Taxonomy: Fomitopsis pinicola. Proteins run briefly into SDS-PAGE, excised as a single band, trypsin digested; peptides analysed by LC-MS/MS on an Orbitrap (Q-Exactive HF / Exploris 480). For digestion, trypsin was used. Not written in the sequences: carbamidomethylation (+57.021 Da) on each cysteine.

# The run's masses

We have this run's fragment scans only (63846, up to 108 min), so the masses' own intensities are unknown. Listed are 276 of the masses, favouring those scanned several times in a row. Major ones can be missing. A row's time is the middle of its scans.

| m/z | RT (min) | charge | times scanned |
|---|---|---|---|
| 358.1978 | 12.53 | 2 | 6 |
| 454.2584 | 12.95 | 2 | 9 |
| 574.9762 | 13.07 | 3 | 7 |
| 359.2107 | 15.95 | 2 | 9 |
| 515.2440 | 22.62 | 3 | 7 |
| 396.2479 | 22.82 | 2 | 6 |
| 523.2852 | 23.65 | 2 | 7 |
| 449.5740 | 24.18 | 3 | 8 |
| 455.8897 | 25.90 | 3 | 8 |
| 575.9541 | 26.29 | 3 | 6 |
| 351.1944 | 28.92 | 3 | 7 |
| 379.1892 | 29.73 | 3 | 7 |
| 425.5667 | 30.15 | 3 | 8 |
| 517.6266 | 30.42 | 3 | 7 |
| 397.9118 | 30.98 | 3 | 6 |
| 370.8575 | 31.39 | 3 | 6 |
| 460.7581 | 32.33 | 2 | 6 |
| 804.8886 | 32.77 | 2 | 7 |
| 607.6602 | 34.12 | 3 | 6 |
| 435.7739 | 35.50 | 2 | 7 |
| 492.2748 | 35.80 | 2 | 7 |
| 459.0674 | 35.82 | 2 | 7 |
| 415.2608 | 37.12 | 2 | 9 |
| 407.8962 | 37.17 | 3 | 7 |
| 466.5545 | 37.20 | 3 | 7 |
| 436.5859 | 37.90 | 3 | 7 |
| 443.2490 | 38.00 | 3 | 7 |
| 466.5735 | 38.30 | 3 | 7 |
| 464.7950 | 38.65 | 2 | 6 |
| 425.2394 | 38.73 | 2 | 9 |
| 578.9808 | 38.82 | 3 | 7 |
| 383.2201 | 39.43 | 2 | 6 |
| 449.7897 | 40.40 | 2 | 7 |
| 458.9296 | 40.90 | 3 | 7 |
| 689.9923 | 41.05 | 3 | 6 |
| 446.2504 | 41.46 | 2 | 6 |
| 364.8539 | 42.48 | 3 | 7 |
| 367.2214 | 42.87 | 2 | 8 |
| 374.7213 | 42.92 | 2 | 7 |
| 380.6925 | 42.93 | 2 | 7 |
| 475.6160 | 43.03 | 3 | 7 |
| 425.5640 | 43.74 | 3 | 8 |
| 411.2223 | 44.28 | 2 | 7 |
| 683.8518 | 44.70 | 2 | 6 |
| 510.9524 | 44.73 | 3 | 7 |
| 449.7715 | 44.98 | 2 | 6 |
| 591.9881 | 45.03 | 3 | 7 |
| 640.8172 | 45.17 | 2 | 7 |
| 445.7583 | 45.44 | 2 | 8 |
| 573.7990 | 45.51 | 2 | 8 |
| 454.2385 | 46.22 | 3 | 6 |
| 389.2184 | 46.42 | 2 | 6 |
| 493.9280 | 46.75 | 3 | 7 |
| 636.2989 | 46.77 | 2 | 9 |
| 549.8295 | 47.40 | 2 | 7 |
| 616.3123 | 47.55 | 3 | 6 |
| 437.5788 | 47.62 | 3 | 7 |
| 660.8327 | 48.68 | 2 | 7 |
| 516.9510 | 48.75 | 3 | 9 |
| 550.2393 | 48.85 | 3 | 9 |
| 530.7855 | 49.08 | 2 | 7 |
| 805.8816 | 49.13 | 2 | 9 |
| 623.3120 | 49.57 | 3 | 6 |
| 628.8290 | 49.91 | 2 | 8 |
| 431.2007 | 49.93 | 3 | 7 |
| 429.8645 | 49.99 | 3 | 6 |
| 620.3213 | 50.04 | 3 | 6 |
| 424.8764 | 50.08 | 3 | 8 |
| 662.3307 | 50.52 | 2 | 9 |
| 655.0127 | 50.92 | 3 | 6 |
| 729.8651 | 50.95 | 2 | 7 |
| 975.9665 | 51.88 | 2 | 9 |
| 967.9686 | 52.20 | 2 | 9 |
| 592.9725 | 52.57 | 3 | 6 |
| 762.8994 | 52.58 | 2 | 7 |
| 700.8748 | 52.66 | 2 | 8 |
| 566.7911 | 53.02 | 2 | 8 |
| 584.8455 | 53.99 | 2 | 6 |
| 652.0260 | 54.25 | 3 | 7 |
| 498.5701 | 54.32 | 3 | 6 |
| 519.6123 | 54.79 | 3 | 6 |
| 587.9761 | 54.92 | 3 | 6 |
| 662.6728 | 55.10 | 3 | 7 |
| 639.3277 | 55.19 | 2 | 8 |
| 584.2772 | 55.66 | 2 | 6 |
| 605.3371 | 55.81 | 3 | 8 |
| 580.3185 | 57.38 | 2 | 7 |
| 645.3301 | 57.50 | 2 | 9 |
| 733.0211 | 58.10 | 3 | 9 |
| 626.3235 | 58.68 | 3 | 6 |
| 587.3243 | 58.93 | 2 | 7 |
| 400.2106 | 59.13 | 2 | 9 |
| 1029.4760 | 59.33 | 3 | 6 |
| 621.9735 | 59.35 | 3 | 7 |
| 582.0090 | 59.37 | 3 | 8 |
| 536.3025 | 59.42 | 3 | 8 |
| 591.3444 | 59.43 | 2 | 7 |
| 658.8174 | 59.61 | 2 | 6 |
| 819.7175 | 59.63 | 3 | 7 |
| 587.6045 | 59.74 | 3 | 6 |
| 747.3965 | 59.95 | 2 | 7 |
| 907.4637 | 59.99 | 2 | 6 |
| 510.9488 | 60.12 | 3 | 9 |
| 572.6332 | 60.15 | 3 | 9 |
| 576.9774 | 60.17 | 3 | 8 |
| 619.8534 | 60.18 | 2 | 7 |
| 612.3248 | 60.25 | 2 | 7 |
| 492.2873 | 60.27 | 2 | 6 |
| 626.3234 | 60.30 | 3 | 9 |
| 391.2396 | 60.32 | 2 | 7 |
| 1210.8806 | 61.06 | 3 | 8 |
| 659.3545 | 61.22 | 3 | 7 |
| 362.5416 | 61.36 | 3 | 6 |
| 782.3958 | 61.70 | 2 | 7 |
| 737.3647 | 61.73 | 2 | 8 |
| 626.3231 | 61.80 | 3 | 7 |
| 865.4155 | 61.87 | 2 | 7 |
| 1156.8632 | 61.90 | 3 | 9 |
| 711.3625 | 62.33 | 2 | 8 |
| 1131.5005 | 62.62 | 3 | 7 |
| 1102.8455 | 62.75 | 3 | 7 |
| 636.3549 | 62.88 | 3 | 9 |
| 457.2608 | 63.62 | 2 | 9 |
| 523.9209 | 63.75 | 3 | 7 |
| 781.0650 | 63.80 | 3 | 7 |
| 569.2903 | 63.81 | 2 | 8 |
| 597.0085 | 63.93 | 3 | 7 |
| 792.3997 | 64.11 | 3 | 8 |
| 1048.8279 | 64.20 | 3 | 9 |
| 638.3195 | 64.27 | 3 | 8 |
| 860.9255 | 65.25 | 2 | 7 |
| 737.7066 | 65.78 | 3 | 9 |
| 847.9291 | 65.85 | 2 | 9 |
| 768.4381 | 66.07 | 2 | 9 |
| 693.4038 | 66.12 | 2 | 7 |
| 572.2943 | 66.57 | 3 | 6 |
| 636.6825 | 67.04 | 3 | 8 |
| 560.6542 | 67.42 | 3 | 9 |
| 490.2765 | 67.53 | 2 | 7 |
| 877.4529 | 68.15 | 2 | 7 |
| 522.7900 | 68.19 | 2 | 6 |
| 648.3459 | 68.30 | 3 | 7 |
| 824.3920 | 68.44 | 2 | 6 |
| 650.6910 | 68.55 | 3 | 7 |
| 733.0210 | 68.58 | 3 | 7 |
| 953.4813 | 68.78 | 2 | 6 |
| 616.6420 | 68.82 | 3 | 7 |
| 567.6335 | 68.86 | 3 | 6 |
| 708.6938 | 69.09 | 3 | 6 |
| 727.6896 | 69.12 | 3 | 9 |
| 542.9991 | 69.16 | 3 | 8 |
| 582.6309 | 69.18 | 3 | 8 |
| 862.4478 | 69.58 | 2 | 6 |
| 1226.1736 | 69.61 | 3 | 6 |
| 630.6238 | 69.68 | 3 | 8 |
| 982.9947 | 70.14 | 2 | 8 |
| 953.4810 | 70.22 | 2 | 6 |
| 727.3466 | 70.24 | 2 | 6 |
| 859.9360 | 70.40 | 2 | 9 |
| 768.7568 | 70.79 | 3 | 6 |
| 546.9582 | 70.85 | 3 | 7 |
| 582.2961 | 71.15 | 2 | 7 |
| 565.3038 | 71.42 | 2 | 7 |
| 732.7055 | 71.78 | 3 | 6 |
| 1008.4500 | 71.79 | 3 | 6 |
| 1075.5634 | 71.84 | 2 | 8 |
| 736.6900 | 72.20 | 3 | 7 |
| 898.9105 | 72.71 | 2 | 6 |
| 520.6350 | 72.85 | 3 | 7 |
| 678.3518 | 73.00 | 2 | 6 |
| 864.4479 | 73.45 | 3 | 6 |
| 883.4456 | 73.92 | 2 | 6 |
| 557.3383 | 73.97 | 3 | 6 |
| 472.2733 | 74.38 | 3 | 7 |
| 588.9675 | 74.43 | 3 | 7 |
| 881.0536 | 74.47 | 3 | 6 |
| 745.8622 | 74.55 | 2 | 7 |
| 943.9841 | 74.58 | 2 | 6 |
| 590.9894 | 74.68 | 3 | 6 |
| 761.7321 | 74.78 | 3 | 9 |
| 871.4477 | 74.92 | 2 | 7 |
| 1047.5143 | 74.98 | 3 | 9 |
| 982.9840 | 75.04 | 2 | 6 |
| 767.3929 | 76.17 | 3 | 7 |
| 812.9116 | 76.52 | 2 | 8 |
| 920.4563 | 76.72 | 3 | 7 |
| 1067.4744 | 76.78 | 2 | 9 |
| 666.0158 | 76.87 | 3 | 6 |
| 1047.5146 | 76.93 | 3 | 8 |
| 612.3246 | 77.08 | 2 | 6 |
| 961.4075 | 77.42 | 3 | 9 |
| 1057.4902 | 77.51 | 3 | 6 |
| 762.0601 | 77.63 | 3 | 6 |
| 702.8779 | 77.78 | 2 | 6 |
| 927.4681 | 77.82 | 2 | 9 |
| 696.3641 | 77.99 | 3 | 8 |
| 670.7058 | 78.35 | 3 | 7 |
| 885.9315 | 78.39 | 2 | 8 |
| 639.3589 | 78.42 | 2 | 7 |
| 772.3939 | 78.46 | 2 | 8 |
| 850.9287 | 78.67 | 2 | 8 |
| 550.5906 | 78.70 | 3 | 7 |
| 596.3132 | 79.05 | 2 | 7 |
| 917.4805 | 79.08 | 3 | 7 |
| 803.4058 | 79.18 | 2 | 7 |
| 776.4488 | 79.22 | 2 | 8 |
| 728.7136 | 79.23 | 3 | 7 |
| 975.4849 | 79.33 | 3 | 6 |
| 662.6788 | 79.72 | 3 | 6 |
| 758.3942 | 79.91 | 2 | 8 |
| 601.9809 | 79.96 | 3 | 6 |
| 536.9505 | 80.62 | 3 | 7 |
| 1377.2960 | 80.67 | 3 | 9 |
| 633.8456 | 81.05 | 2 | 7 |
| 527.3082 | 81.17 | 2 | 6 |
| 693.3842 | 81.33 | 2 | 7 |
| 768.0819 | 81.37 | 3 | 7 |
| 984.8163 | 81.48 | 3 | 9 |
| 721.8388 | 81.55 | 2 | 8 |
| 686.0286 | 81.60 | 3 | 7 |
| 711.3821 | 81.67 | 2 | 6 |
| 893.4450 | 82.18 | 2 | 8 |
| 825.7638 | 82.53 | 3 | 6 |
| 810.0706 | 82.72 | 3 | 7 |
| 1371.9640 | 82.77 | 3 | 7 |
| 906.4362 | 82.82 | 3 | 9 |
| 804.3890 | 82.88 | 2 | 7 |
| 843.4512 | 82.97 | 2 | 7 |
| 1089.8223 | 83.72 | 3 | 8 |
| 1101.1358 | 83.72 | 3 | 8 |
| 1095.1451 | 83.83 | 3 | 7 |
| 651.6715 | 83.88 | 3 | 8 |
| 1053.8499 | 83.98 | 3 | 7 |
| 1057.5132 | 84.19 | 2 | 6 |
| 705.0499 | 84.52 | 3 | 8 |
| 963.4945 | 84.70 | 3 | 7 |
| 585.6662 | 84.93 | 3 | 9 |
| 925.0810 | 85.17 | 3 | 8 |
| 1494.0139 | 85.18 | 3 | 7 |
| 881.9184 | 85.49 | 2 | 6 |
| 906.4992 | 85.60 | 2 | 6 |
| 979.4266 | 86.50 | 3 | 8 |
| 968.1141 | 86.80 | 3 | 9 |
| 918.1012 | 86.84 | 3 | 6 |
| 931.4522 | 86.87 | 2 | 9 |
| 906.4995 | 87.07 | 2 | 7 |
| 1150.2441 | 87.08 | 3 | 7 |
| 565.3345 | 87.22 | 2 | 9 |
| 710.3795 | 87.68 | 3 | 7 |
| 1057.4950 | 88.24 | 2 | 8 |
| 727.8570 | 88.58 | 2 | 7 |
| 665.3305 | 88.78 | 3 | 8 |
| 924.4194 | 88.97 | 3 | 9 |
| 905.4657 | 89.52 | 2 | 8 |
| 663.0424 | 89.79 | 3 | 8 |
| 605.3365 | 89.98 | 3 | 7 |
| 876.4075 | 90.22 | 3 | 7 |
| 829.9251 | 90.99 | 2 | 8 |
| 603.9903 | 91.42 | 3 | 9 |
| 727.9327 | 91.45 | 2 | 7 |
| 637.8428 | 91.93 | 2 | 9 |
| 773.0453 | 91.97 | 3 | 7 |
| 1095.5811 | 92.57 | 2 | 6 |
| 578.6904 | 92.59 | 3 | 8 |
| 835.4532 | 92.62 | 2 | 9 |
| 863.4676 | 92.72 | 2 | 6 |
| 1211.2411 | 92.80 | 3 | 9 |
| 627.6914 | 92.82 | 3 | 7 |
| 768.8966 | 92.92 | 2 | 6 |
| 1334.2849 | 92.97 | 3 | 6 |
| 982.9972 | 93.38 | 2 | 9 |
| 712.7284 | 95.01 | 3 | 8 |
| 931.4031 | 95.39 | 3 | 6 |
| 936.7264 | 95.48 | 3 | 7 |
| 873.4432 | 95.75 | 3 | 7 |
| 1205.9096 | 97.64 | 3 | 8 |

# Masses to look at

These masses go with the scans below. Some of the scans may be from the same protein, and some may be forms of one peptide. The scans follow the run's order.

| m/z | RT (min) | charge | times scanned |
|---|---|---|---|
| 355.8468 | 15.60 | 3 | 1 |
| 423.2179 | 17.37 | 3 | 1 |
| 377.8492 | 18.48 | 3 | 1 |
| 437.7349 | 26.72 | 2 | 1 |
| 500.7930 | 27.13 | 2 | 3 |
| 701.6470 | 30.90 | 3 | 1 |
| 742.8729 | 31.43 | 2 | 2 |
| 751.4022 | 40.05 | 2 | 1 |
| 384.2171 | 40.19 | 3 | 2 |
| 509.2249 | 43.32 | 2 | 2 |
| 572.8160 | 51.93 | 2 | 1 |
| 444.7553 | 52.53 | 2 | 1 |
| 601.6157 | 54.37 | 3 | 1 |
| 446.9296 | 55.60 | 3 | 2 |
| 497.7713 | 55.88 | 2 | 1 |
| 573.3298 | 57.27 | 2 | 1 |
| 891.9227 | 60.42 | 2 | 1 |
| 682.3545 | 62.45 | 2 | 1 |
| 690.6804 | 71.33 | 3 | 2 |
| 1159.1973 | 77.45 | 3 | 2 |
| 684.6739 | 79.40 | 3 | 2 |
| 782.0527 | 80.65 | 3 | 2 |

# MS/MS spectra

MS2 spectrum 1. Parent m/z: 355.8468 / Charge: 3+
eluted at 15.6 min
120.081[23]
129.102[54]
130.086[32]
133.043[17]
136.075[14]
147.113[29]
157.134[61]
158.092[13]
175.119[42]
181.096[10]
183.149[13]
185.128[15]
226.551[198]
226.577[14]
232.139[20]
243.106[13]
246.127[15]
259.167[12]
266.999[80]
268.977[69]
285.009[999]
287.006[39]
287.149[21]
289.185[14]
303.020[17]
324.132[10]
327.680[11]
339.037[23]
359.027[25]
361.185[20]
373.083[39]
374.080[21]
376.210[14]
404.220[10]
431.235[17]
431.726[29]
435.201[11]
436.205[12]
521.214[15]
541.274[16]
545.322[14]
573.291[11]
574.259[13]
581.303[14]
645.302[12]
Ranking:
1) FRQLCEGR (0.90)
Identified fragments: imm F (120.08); imm C(cam) (133.04); y1-NH3 (158.09); y1 (175.12); y3(2+) (181.10); y2 (232.14); b2-NH3 (287.15); y3 (361.19); y4 (521.21); b4 (545.32)

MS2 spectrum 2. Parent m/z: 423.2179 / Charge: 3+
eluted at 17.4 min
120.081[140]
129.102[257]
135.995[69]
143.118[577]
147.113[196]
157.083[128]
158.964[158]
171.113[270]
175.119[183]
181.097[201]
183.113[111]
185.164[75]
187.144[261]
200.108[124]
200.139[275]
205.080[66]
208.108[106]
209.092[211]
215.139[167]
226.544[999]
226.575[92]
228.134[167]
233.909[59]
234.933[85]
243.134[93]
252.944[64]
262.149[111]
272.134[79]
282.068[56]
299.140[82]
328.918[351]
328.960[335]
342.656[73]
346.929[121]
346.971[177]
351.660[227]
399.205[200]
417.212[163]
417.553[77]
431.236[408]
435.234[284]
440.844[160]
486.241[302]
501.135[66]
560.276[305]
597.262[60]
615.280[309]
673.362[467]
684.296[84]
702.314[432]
Ranking:
1) QPLNISESHSR (0.99)
Identified fragments: y1 (175.12); y3(2+) (200.11); b2-H2O (208.11); b2-NH3 (209.09); y2 (262.15); y5-H2O(2+) (299.14); y6-H2O(2+) (342.66); y6(2+) (351.66); y3 (399.21); parent-H2O(3+) (417.21); b4-H2O (435.23); y4 (486.24); y5 (615.28); y6-H2O (684.30); y6 (702.31)

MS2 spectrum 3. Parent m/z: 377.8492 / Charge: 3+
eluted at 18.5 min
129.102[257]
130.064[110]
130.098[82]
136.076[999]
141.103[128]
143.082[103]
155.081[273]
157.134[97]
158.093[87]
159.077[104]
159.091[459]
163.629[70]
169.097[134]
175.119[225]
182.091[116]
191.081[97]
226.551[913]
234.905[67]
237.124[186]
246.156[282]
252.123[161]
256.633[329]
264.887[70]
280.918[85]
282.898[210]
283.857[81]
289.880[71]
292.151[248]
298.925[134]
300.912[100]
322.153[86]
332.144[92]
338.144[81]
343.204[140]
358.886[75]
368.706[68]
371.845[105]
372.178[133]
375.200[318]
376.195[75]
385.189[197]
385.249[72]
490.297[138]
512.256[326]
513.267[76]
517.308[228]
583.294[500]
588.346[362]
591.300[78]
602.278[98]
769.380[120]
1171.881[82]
Ranking:
1) QAYWAHEAR (0.99)
Identified fragments: imm Y (136.08); y1-NH3 (158.09); imm W (159.09); y1 (175.12); b2-H2O (182.09); y2 (246.16); y4(2+) (256.63); y5(2+) (292.15); internal AHE (338.14); parent-H2O(3+) (371.85); parent-NH3(3+) (372.18); y3 (375.20); y6(2+) (385.19); y4 (512.26); y5 (583.29); b5-H2O (602.28); y6 (769.38)

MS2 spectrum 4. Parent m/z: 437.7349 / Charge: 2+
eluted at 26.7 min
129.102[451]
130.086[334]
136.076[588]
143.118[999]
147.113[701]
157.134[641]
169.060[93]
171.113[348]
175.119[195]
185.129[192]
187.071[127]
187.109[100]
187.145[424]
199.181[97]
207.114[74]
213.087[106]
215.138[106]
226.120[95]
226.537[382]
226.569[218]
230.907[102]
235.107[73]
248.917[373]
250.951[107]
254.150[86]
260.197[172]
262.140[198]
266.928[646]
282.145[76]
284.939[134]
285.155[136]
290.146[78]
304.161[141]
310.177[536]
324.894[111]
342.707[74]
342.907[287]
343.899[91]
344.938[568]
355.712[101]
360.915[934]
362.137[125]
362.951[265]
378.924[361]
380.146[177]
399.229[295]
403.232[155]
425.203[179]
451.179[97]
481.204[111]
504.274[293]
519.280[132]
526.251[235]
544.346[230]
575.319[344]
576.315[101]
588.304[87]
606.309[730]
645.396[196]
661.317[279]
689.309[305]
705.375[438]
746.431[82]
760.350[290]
Ranking:
1) EGLATIDR (0.90)
Identified fragments: b2-H2O (169.06); y1 (175.12); b2 (187.07); b3-H2O (282.15); y2 (290.15); y3 (403.23); y4 (504.27); y5 (575.32)

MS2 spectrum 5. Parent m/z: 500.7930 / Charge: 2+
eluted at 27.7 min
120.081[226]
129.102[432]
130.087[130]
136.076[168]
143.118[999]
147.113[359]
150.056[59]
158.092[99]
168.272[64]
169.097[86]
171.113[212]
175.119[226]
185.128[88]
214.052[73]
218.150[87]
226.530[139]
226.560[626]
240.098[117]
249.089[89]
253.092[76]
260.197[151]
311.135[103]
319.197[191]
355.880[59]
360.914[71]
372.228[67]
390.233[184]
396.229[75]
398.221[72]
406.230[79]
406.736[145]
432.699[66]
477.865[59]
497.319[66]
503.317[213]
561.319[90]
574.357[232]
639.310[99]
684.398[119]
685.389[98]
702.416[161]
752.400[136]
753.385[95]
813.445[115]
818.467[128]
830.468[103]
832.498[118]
Ranking:
1) GLQQAIATAK (0.99)
Identified fragments: y1-H2O (129.10); y1-NH3 (130.09); a2 (143.12); y1 (147.11); b2 (171.11); internal AI (185.13); y2 (218.15); y3 (319.20); y4-H2O (372.23); y4 (390.23); y8-H2O(2+) (406.74); y5 (503.32); y6 (574.36); y7-H2O (684.40); y7-NH3 (685.39); y7 (702.42); y8-NH3 (813.45); y8 (830.47)

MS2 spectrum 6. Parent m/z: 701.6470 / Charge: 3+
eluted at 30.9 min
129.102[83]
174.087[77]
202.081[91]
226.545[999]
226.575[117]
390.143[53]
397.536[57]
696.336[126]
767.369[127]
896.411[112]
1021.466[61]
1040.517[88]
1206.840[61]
Ranking:
1) NSSEKSEPYGQEASDFATR (0.60)
Identified fragments: a2 (174.09); b2 (202.08); y6 (696.34); y7 (767.37); y8 (896.41)

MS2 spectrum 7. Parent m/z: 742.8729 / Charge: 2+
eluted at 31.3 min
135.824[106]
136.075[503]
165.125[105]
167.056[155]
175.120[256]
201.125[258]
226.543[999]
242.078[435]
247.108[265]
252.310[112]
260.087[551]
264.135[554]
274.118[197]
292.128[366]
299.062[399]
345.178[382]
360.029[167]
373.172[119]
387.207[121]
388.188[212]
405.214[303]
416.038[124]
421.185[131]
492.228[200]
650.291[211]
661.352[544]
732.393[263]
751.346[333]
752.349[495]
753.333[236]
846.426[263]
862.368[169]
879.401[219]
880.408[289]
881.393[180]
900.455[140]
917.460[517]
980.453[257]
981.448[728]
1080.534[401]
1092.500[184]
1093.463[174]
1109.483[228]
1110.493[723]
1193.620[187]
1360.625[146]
Ranking:
1) QYLYANAPTQSTK (0.99)
Identified fragments: imm Y (136.08); a2 (264.14); b2-H2O (274.12); b2 (292.13); b3-H2O (387.21); b3-NH3 (388.19); b3 (405.21); y6 (661.35); y7 (732.39); y8 (846.43); y9-NH3 (900.46); y9 (917.46); y10 (1080.53); y11 (1193.62)
Further peaks fit a co-eluting peptide: GSDIETQTSAAMDR [z=2] - y1 (175.12); b3 (260.09); b4 (373.17); y3 (421.19); y6 (650.29); y7 (751.35); y8 (879.40); y9 (980.45); y10 (1109.48)

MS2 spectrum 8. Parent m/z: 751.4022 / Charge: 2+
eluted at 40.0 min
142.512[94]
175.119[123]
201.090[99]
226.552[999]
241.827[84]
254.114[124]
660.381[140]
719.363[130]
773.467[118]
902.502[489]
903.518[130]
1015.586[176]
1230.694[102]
Ranking:
1) [Acetyl]-ASANTIELAQTGKR (0.99)
Identified fragments: y1 (175.12); b2 (201.09); b3-H2O (254.11); y6 (660.38); y7 (773.47); y8 (902.50); y9 (1015.59); y11 (1230.69)

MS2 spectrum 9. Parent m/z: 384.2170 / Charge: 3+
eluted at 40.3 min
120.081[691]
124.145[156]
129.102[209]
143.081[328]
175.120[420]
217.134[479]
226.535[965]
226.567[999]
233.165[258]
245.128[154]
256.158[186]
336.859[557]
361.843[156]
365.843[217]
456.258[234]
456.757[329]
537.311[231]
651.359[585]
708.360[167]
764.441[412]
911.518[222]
Ranking:
1) AAPFLNSFKR (0.99)
Identified fragments: imm F (120.08); b2 (143.08); y1 (175.12); y3-NH3(2+) (217.13); internal PF (245.13); y8(3+) (336.86); y7(2+) (456.26); y4 (537.31); y5 (651.36); y6 (764.44); y7 (911.52)

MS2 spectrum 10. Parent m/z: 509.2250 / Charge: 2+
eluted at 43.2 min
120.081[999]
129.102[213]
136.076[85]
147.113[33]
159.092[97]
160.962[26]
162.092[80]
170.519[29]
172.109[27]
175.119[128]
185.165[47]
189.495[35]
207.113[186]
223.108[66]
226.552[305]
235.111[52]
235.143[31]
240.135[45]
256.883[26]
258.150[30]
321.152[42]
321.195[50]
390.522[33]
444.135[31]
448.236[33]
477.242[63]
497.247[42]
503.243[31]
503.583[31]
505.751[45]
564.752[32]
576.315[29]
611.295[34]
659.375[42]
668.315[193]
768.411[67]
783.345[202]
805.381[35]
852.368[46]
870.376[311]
Ranking:
1) FSDGSWYR (0.99)
Identified fragments: imm F (120.08); imm Y (136.08); imm W (159.09); y1 (175.12); a2 (207.11); b2 (235.11); y4 (611.30); y5 (668.32); y6 (783.35); y7-H2O (852.37); y7 (870.38)

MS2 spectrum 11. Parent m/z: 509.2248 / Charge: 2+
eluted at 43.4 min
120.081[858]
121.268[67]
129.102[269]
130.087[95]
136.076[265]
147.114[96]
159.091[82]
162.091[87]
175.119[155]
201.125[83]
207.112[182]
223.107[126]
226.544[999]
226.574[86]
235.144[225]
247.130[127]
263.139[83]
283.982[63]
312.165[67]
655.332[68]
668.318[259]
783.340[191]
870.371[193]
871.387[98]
The same precursor as scan 10 and at about the same time. The peaks in common include scan 10's y1, y5, y6 and y7.
Ranking:
1) FSDGSWYR (0.99)
Identified fragments: imm F (120.08); imm Y (136.08); imm W (159.09); y1 (175.12); a2 (207.11); y5 (668.32); y6 (783.34); y7 (870.37)

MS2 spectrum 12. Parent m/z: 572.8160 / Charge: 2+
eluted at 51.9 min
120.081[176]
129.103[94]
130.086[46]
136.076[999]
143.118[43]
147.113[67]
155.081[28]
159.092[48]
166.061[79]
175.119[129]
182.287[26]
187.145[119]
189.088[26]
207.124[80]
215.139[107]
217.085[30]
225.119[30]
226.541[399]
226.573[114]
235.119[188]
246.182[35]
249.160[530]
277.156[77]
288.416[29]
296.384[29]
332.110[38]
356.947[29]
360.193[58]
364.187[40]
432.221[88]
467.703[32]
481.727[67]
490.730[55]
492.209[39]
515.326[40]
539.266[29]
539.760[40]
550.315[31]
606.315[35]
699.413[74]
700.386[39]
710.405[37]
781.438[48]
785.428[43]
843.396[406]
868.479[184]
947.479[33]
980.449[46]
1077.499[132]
Ranking:
1) YLSAYTSIVK (0.99)
Identified fragments: y1-H2O (129.10); y1-NH3 (130.09); imm Y (136.08); y1 (147.11); y2 (246.18); a2 (249.16); b2 (277.16); b3 (364.19); y6 (710.41); y7 (781.44); y8 (868.48)

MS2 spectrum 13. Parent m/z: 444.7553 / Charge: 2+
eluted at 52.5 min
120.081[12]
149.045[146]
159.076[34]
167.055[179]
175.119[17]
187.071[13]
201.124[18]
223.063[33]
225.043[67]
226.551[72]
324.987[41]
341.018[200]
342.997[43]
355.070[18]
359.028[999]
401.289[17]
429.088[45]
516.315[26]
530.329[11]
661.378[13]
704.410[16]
Ranking:
1) DAELSLIK (0.60)
Identified fragments: a2 (159.08); b2 (187.07)

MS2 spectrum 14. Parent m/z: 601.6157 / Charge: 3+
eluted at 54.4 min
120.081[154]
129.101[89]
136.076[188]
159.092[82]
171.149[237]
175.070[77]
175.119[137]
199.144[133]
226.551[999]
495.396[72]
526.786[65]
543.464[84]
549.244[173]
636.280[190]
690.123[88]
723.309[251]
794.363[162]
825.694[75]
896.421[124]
Ranking:
1) VVDWHAGMLASSGGMER (0.90)
Identified fragments: imm W (159.09); a2 (171.15); y1 (175.12); b2 (199.14); y5 (549.24); y6 (636.28); y7 (723.31); b8 (896.42)

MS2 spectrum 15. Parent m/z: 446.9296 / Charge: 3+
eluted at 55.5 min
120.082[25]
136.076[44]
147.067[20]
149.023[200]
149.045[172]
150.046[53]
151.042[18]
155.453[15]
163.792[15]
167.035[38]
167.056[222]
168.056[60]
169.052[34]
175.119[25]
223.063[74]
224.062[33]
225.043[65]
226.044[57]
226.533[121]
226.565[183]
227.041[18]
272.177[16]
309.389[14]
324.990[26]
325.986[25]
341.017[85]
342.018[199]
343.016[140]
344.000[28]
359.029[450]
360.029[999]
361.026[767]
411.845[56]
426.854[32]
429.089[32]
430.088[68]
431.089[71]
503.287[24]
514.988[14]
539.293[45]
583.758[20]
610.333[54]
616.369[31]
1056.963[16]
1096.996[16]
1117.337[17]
Ranking:
1) GRPLDAIIEQVK (0.90)
Identified fragments: y4 (503.29); b5 (539.29); b6 (610.33); y5 (616.37)

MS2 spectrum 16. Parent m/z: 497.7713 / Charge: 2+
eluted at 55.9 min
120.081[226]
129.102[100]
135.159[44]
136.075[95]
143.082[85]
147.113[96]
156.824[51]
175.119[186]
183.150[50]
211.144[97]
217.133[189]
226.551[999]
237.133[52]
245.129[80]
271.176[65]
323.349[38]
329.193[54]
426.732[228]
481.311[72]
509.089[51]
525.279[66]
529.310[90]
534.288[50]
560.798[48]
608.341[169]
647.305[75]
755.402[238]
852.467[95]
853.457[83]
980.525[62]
Relative to scan 9, the neutral mass is about 156.10 Da lighter. The peaks in common include that scan's b2. Moved by the same mass: that scan's y6 to 608.34 (y5 here), y7 to 755.40 (y6 here).
Ranking:
1) AAPFLNSFK (0.98)
Identified fragments: imm F (120.08); y1-H2O (129.10); b2 (143.08); y1 (147.11); y7(2+) (426.73); y5 (608.34); y6 (755.40); y7 (852.47)

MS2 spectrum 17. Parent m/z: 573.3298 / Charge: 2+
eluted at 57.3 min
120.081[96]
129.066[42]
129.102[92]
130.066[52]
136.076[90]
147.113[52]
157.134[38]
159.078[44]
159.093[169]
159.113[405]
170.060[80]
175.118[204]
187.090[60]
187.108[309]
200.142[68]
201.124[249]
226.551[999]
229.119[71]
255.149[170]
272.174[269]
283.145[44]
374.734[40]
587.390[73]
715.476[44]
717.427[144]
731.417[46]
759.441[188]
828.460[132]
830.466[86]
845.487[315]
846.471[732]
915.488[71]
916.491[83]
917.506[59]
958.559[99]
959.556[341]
Ranking:
1) SVISGDSLVLR (0.95)
Identified fragments: a2 (159.11); y1 (175.12); b2 (187.11); y5 (587.39); y7 (759.44); y8-H2O (828.46); y8 (846.47); y9 (959.56)

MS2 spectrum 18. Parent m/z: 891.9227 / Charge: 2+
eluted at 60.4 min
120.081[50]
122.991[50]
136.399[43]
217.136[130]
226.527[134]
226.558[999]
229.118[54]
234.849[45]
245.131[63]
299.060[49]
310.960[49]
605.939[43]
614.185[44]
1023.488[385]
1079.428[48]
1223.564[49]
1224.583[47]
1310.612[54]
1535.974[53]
Ranking:
1) MIVESAEPGSPAFEYR (0.90)
Identified fragments: imm F (120.08); a2 (217.14); b2 (245.13); y9 (1023.49); y11 (1223.56); y12 (1310.61)

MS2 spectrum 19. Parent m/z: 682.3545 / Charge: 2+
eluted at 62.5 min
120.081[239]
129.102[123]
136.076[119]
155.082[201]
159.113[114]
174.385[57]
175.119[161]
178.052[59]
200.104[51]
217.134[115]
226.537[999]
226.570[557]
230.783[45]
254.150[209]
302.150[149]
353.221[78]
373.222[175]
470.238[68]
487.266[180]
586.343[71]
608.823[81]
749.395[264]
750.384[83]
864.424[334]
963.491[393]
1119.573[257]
Ranking:
1) FPGVVDYVPAGSR (0.99)
Identified fragments: imm F (120.08); imm Y (136.08); internal PG (155.08); y1 (175.12); a2 (217.13); internal PGV (254.15); b3 (302.15); internal PGVV (353.22); y5-NH3 (470.24); y5 (487.27); y12(2+) (608.82); y7 (749.40); y8 (864.42); y9 (963.49); y11 (1119.57)

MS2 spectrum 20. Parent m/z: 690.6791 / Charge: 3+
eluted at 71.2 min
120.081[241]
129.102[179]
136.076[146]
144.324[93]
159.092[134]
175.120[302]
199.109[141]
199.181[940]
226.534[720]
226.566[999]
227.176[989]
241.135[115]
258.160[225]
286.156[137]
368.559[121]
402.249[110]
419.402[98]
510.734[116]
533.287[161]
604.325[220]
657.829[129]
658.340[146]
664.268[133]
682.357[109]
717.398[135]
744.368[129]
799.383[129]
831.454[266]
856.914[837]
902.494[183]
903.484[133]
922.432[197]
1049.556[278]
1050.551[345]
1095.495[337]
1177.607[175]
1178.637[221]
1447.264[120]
Ranking:
1) LLMPEGDHQFANIAMAGVR (0.99)
Identified fragments: imm F (120.08); y1 (175.12); a2 (199.18); b2 (227.18); y4 (402.25); y5 (533.29); y6 (604.33); y12(2+) (657.83); internal PEGDHQ (664.27); y7 (717.40); y15-H2O(2+) (799.38); y8 (831.45); y16(2+) (856.91); y9 (902.49); y17(2+) (922.43); y10 (1049.56); y10 M+1 (1050.55); y11 (1177.61)

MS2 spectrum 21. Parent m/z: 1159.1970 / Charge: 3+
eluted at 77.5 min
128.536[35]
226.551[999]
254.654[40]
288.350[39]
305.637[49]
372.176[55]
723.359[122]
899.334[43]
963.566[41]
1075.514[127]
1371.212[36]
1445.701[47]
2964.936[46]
Ranking:
1) EIEMFGSDFSGFKPEAEEPPAGSVTETSSSTPK (0.60)
Identified fragments: b3 (372.18); y15(2+) (723.36); y15 (1445.70)

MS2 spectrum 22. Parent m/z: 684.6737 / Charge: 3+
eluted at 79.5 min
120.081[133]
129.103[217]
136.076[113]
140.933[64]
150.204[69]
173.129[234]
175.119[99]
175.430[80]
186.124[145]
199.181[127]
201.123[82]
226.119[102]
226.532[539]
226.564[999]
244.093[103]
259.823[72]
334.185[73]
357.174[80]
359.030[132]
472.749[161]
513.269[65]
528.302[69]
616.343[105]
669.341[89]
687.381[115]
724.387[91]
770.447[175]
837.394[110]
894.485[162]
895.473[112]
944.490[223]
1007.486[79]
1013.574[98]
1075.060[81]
Ranking:
1) SLDYDKLMAAEQAAAEGLR (0.90)
Identified fragments: imm Y (136.08); a2 (173.13); y1 (175.12); b2 (201.12); y9(2+) (472.75); y6 (616.34); y7 (687.38); y9 (944.49)

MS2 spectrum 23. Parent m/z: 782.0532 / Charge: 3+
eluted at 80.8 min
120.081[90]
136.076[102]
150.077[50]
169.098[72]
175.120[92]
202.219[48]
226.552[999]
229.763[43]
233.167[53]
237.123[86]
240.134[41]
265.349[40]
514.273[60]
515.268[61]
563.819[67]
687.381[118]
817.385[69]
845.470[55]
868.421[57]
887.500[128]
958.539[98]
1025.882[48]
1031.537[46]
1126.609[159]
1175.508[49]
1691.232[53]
Ranking:
1) LFDPSDAAAQSDPAASINADLVR (0.90)
Identified fragments: imm F (120.08); y1 (175.12); a2 (233.17); internal PAA (240.13); y11(2+) (563.82); y6 (687.38); b8 (817.39); y8 (887.50); y9 (958.54)

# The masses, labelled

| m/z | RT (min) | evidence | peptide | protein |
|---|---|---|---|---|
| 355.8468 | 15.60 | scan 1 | FRQLCEGR | Transcription factor (S8DUM3) |
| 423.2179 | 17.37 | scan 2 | QPLNISESHSR | Transcription factor (S8DUM3) |
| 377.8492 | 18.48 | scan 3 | QAYWAHEAR | Transcription factor (S8DUM3) |
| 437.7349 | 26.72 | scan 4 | EGLATIDR | Transcription factor (S8DUM3) |
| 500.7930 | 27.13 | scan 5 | GLQQAIATAK | Transcription factor (S8DUM3) |
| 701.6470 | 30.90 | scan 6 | NSSEKSEPYGQEASDFATR (uncertain) | Transcription factor (S8DUM3), if the peptide is right |
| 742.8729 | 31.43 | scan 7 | QYLYANAPTQSTK | Transcription factor (S8DUM3) |
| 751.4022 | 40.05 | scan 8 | [Acetyl]-ASANTIELAQTGKR | leucine--tRNA ligase (S8EYC5) |
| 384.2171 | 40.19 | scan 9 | AAPFLNSFKR | Transcription factor (S8DUM3) |
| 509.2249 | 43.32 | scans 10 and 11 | FSDGSWYR | Transcription factor (S8DUM3) |
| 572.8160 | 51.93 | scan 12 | YLSAYTSIVK | Transcription factor (S8DUM3) |
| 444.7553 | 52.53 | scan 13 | DAELSLIK (uncertain) | leucine--tRNA ligase (S8EYC5), if the peptide is right |
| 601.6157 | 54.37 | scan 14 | VVDWHAGMLASSGGMER | Transcription factor (S8DUM3) |
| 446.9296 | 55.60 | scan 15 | GRPLDAIIEQVK | Transcription factor (S8DUM3) |
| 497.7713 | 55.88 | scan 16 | AAPFLNSFK | Transcription factor (S8DUM3) |
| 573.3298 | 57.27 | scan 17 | SVISGDSLVLR | Transcription factor (S8DUM3) |
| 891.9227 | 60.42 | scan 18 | MIVESAEPGSPAFEYR | leucine--tRNA ligase (S8EYC5) |
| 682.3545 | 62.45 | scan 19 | FPGVVDYVPAGSR | Transcription factor (S8DUM3) |
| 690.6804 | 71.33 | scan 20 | LLMPEGDHQFANIAMAGVR | Transcription factor (S8DUM3) |
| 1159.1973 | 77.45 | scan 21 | EIEMFGSDFSGFKPEAEEPPAGSVTETSSSTPK (uncertain) | leucine--tRNA ligase (S8EYC5), if the peptide is right |
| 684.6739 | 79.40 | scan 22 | SLDYDKLMAAEQAAAEGLR | Transcription factor (S8DUM3) |
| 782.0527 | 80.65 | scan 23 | LFDPSDAAAQSDPAASINADLVR | Transcription factor (S8DUM3) |

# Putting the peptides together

- Scans 1, 2, 3, 4, 5, 7, 9, 10, 11, 12, 14, 15, 16, 17, 19, 20, 22 and 23: 17 peptides of Transcription factor (FOMPIDRAFT_1038218, S8DUM3, Fomitopsis schrenkii). These scans cover residues 9-19, 167-178, 187-205, 289-305, 318-330, 384-392, 458-476, 489-509, 513-525, 730-737, 807-814, 832-862 and 867-886 of its 902 residues. Scan 6 may belong here too.
- Scans 8 and 18: 2 peptides of leucine--tRNA ligase (FOMPIDRAFT_1054942, S8EYC5, Fomitopsis schrenkii). These scans cover residues 2-15 and 1066-1081 of its 1083 residues. Scans 13 and 21 may belong here too.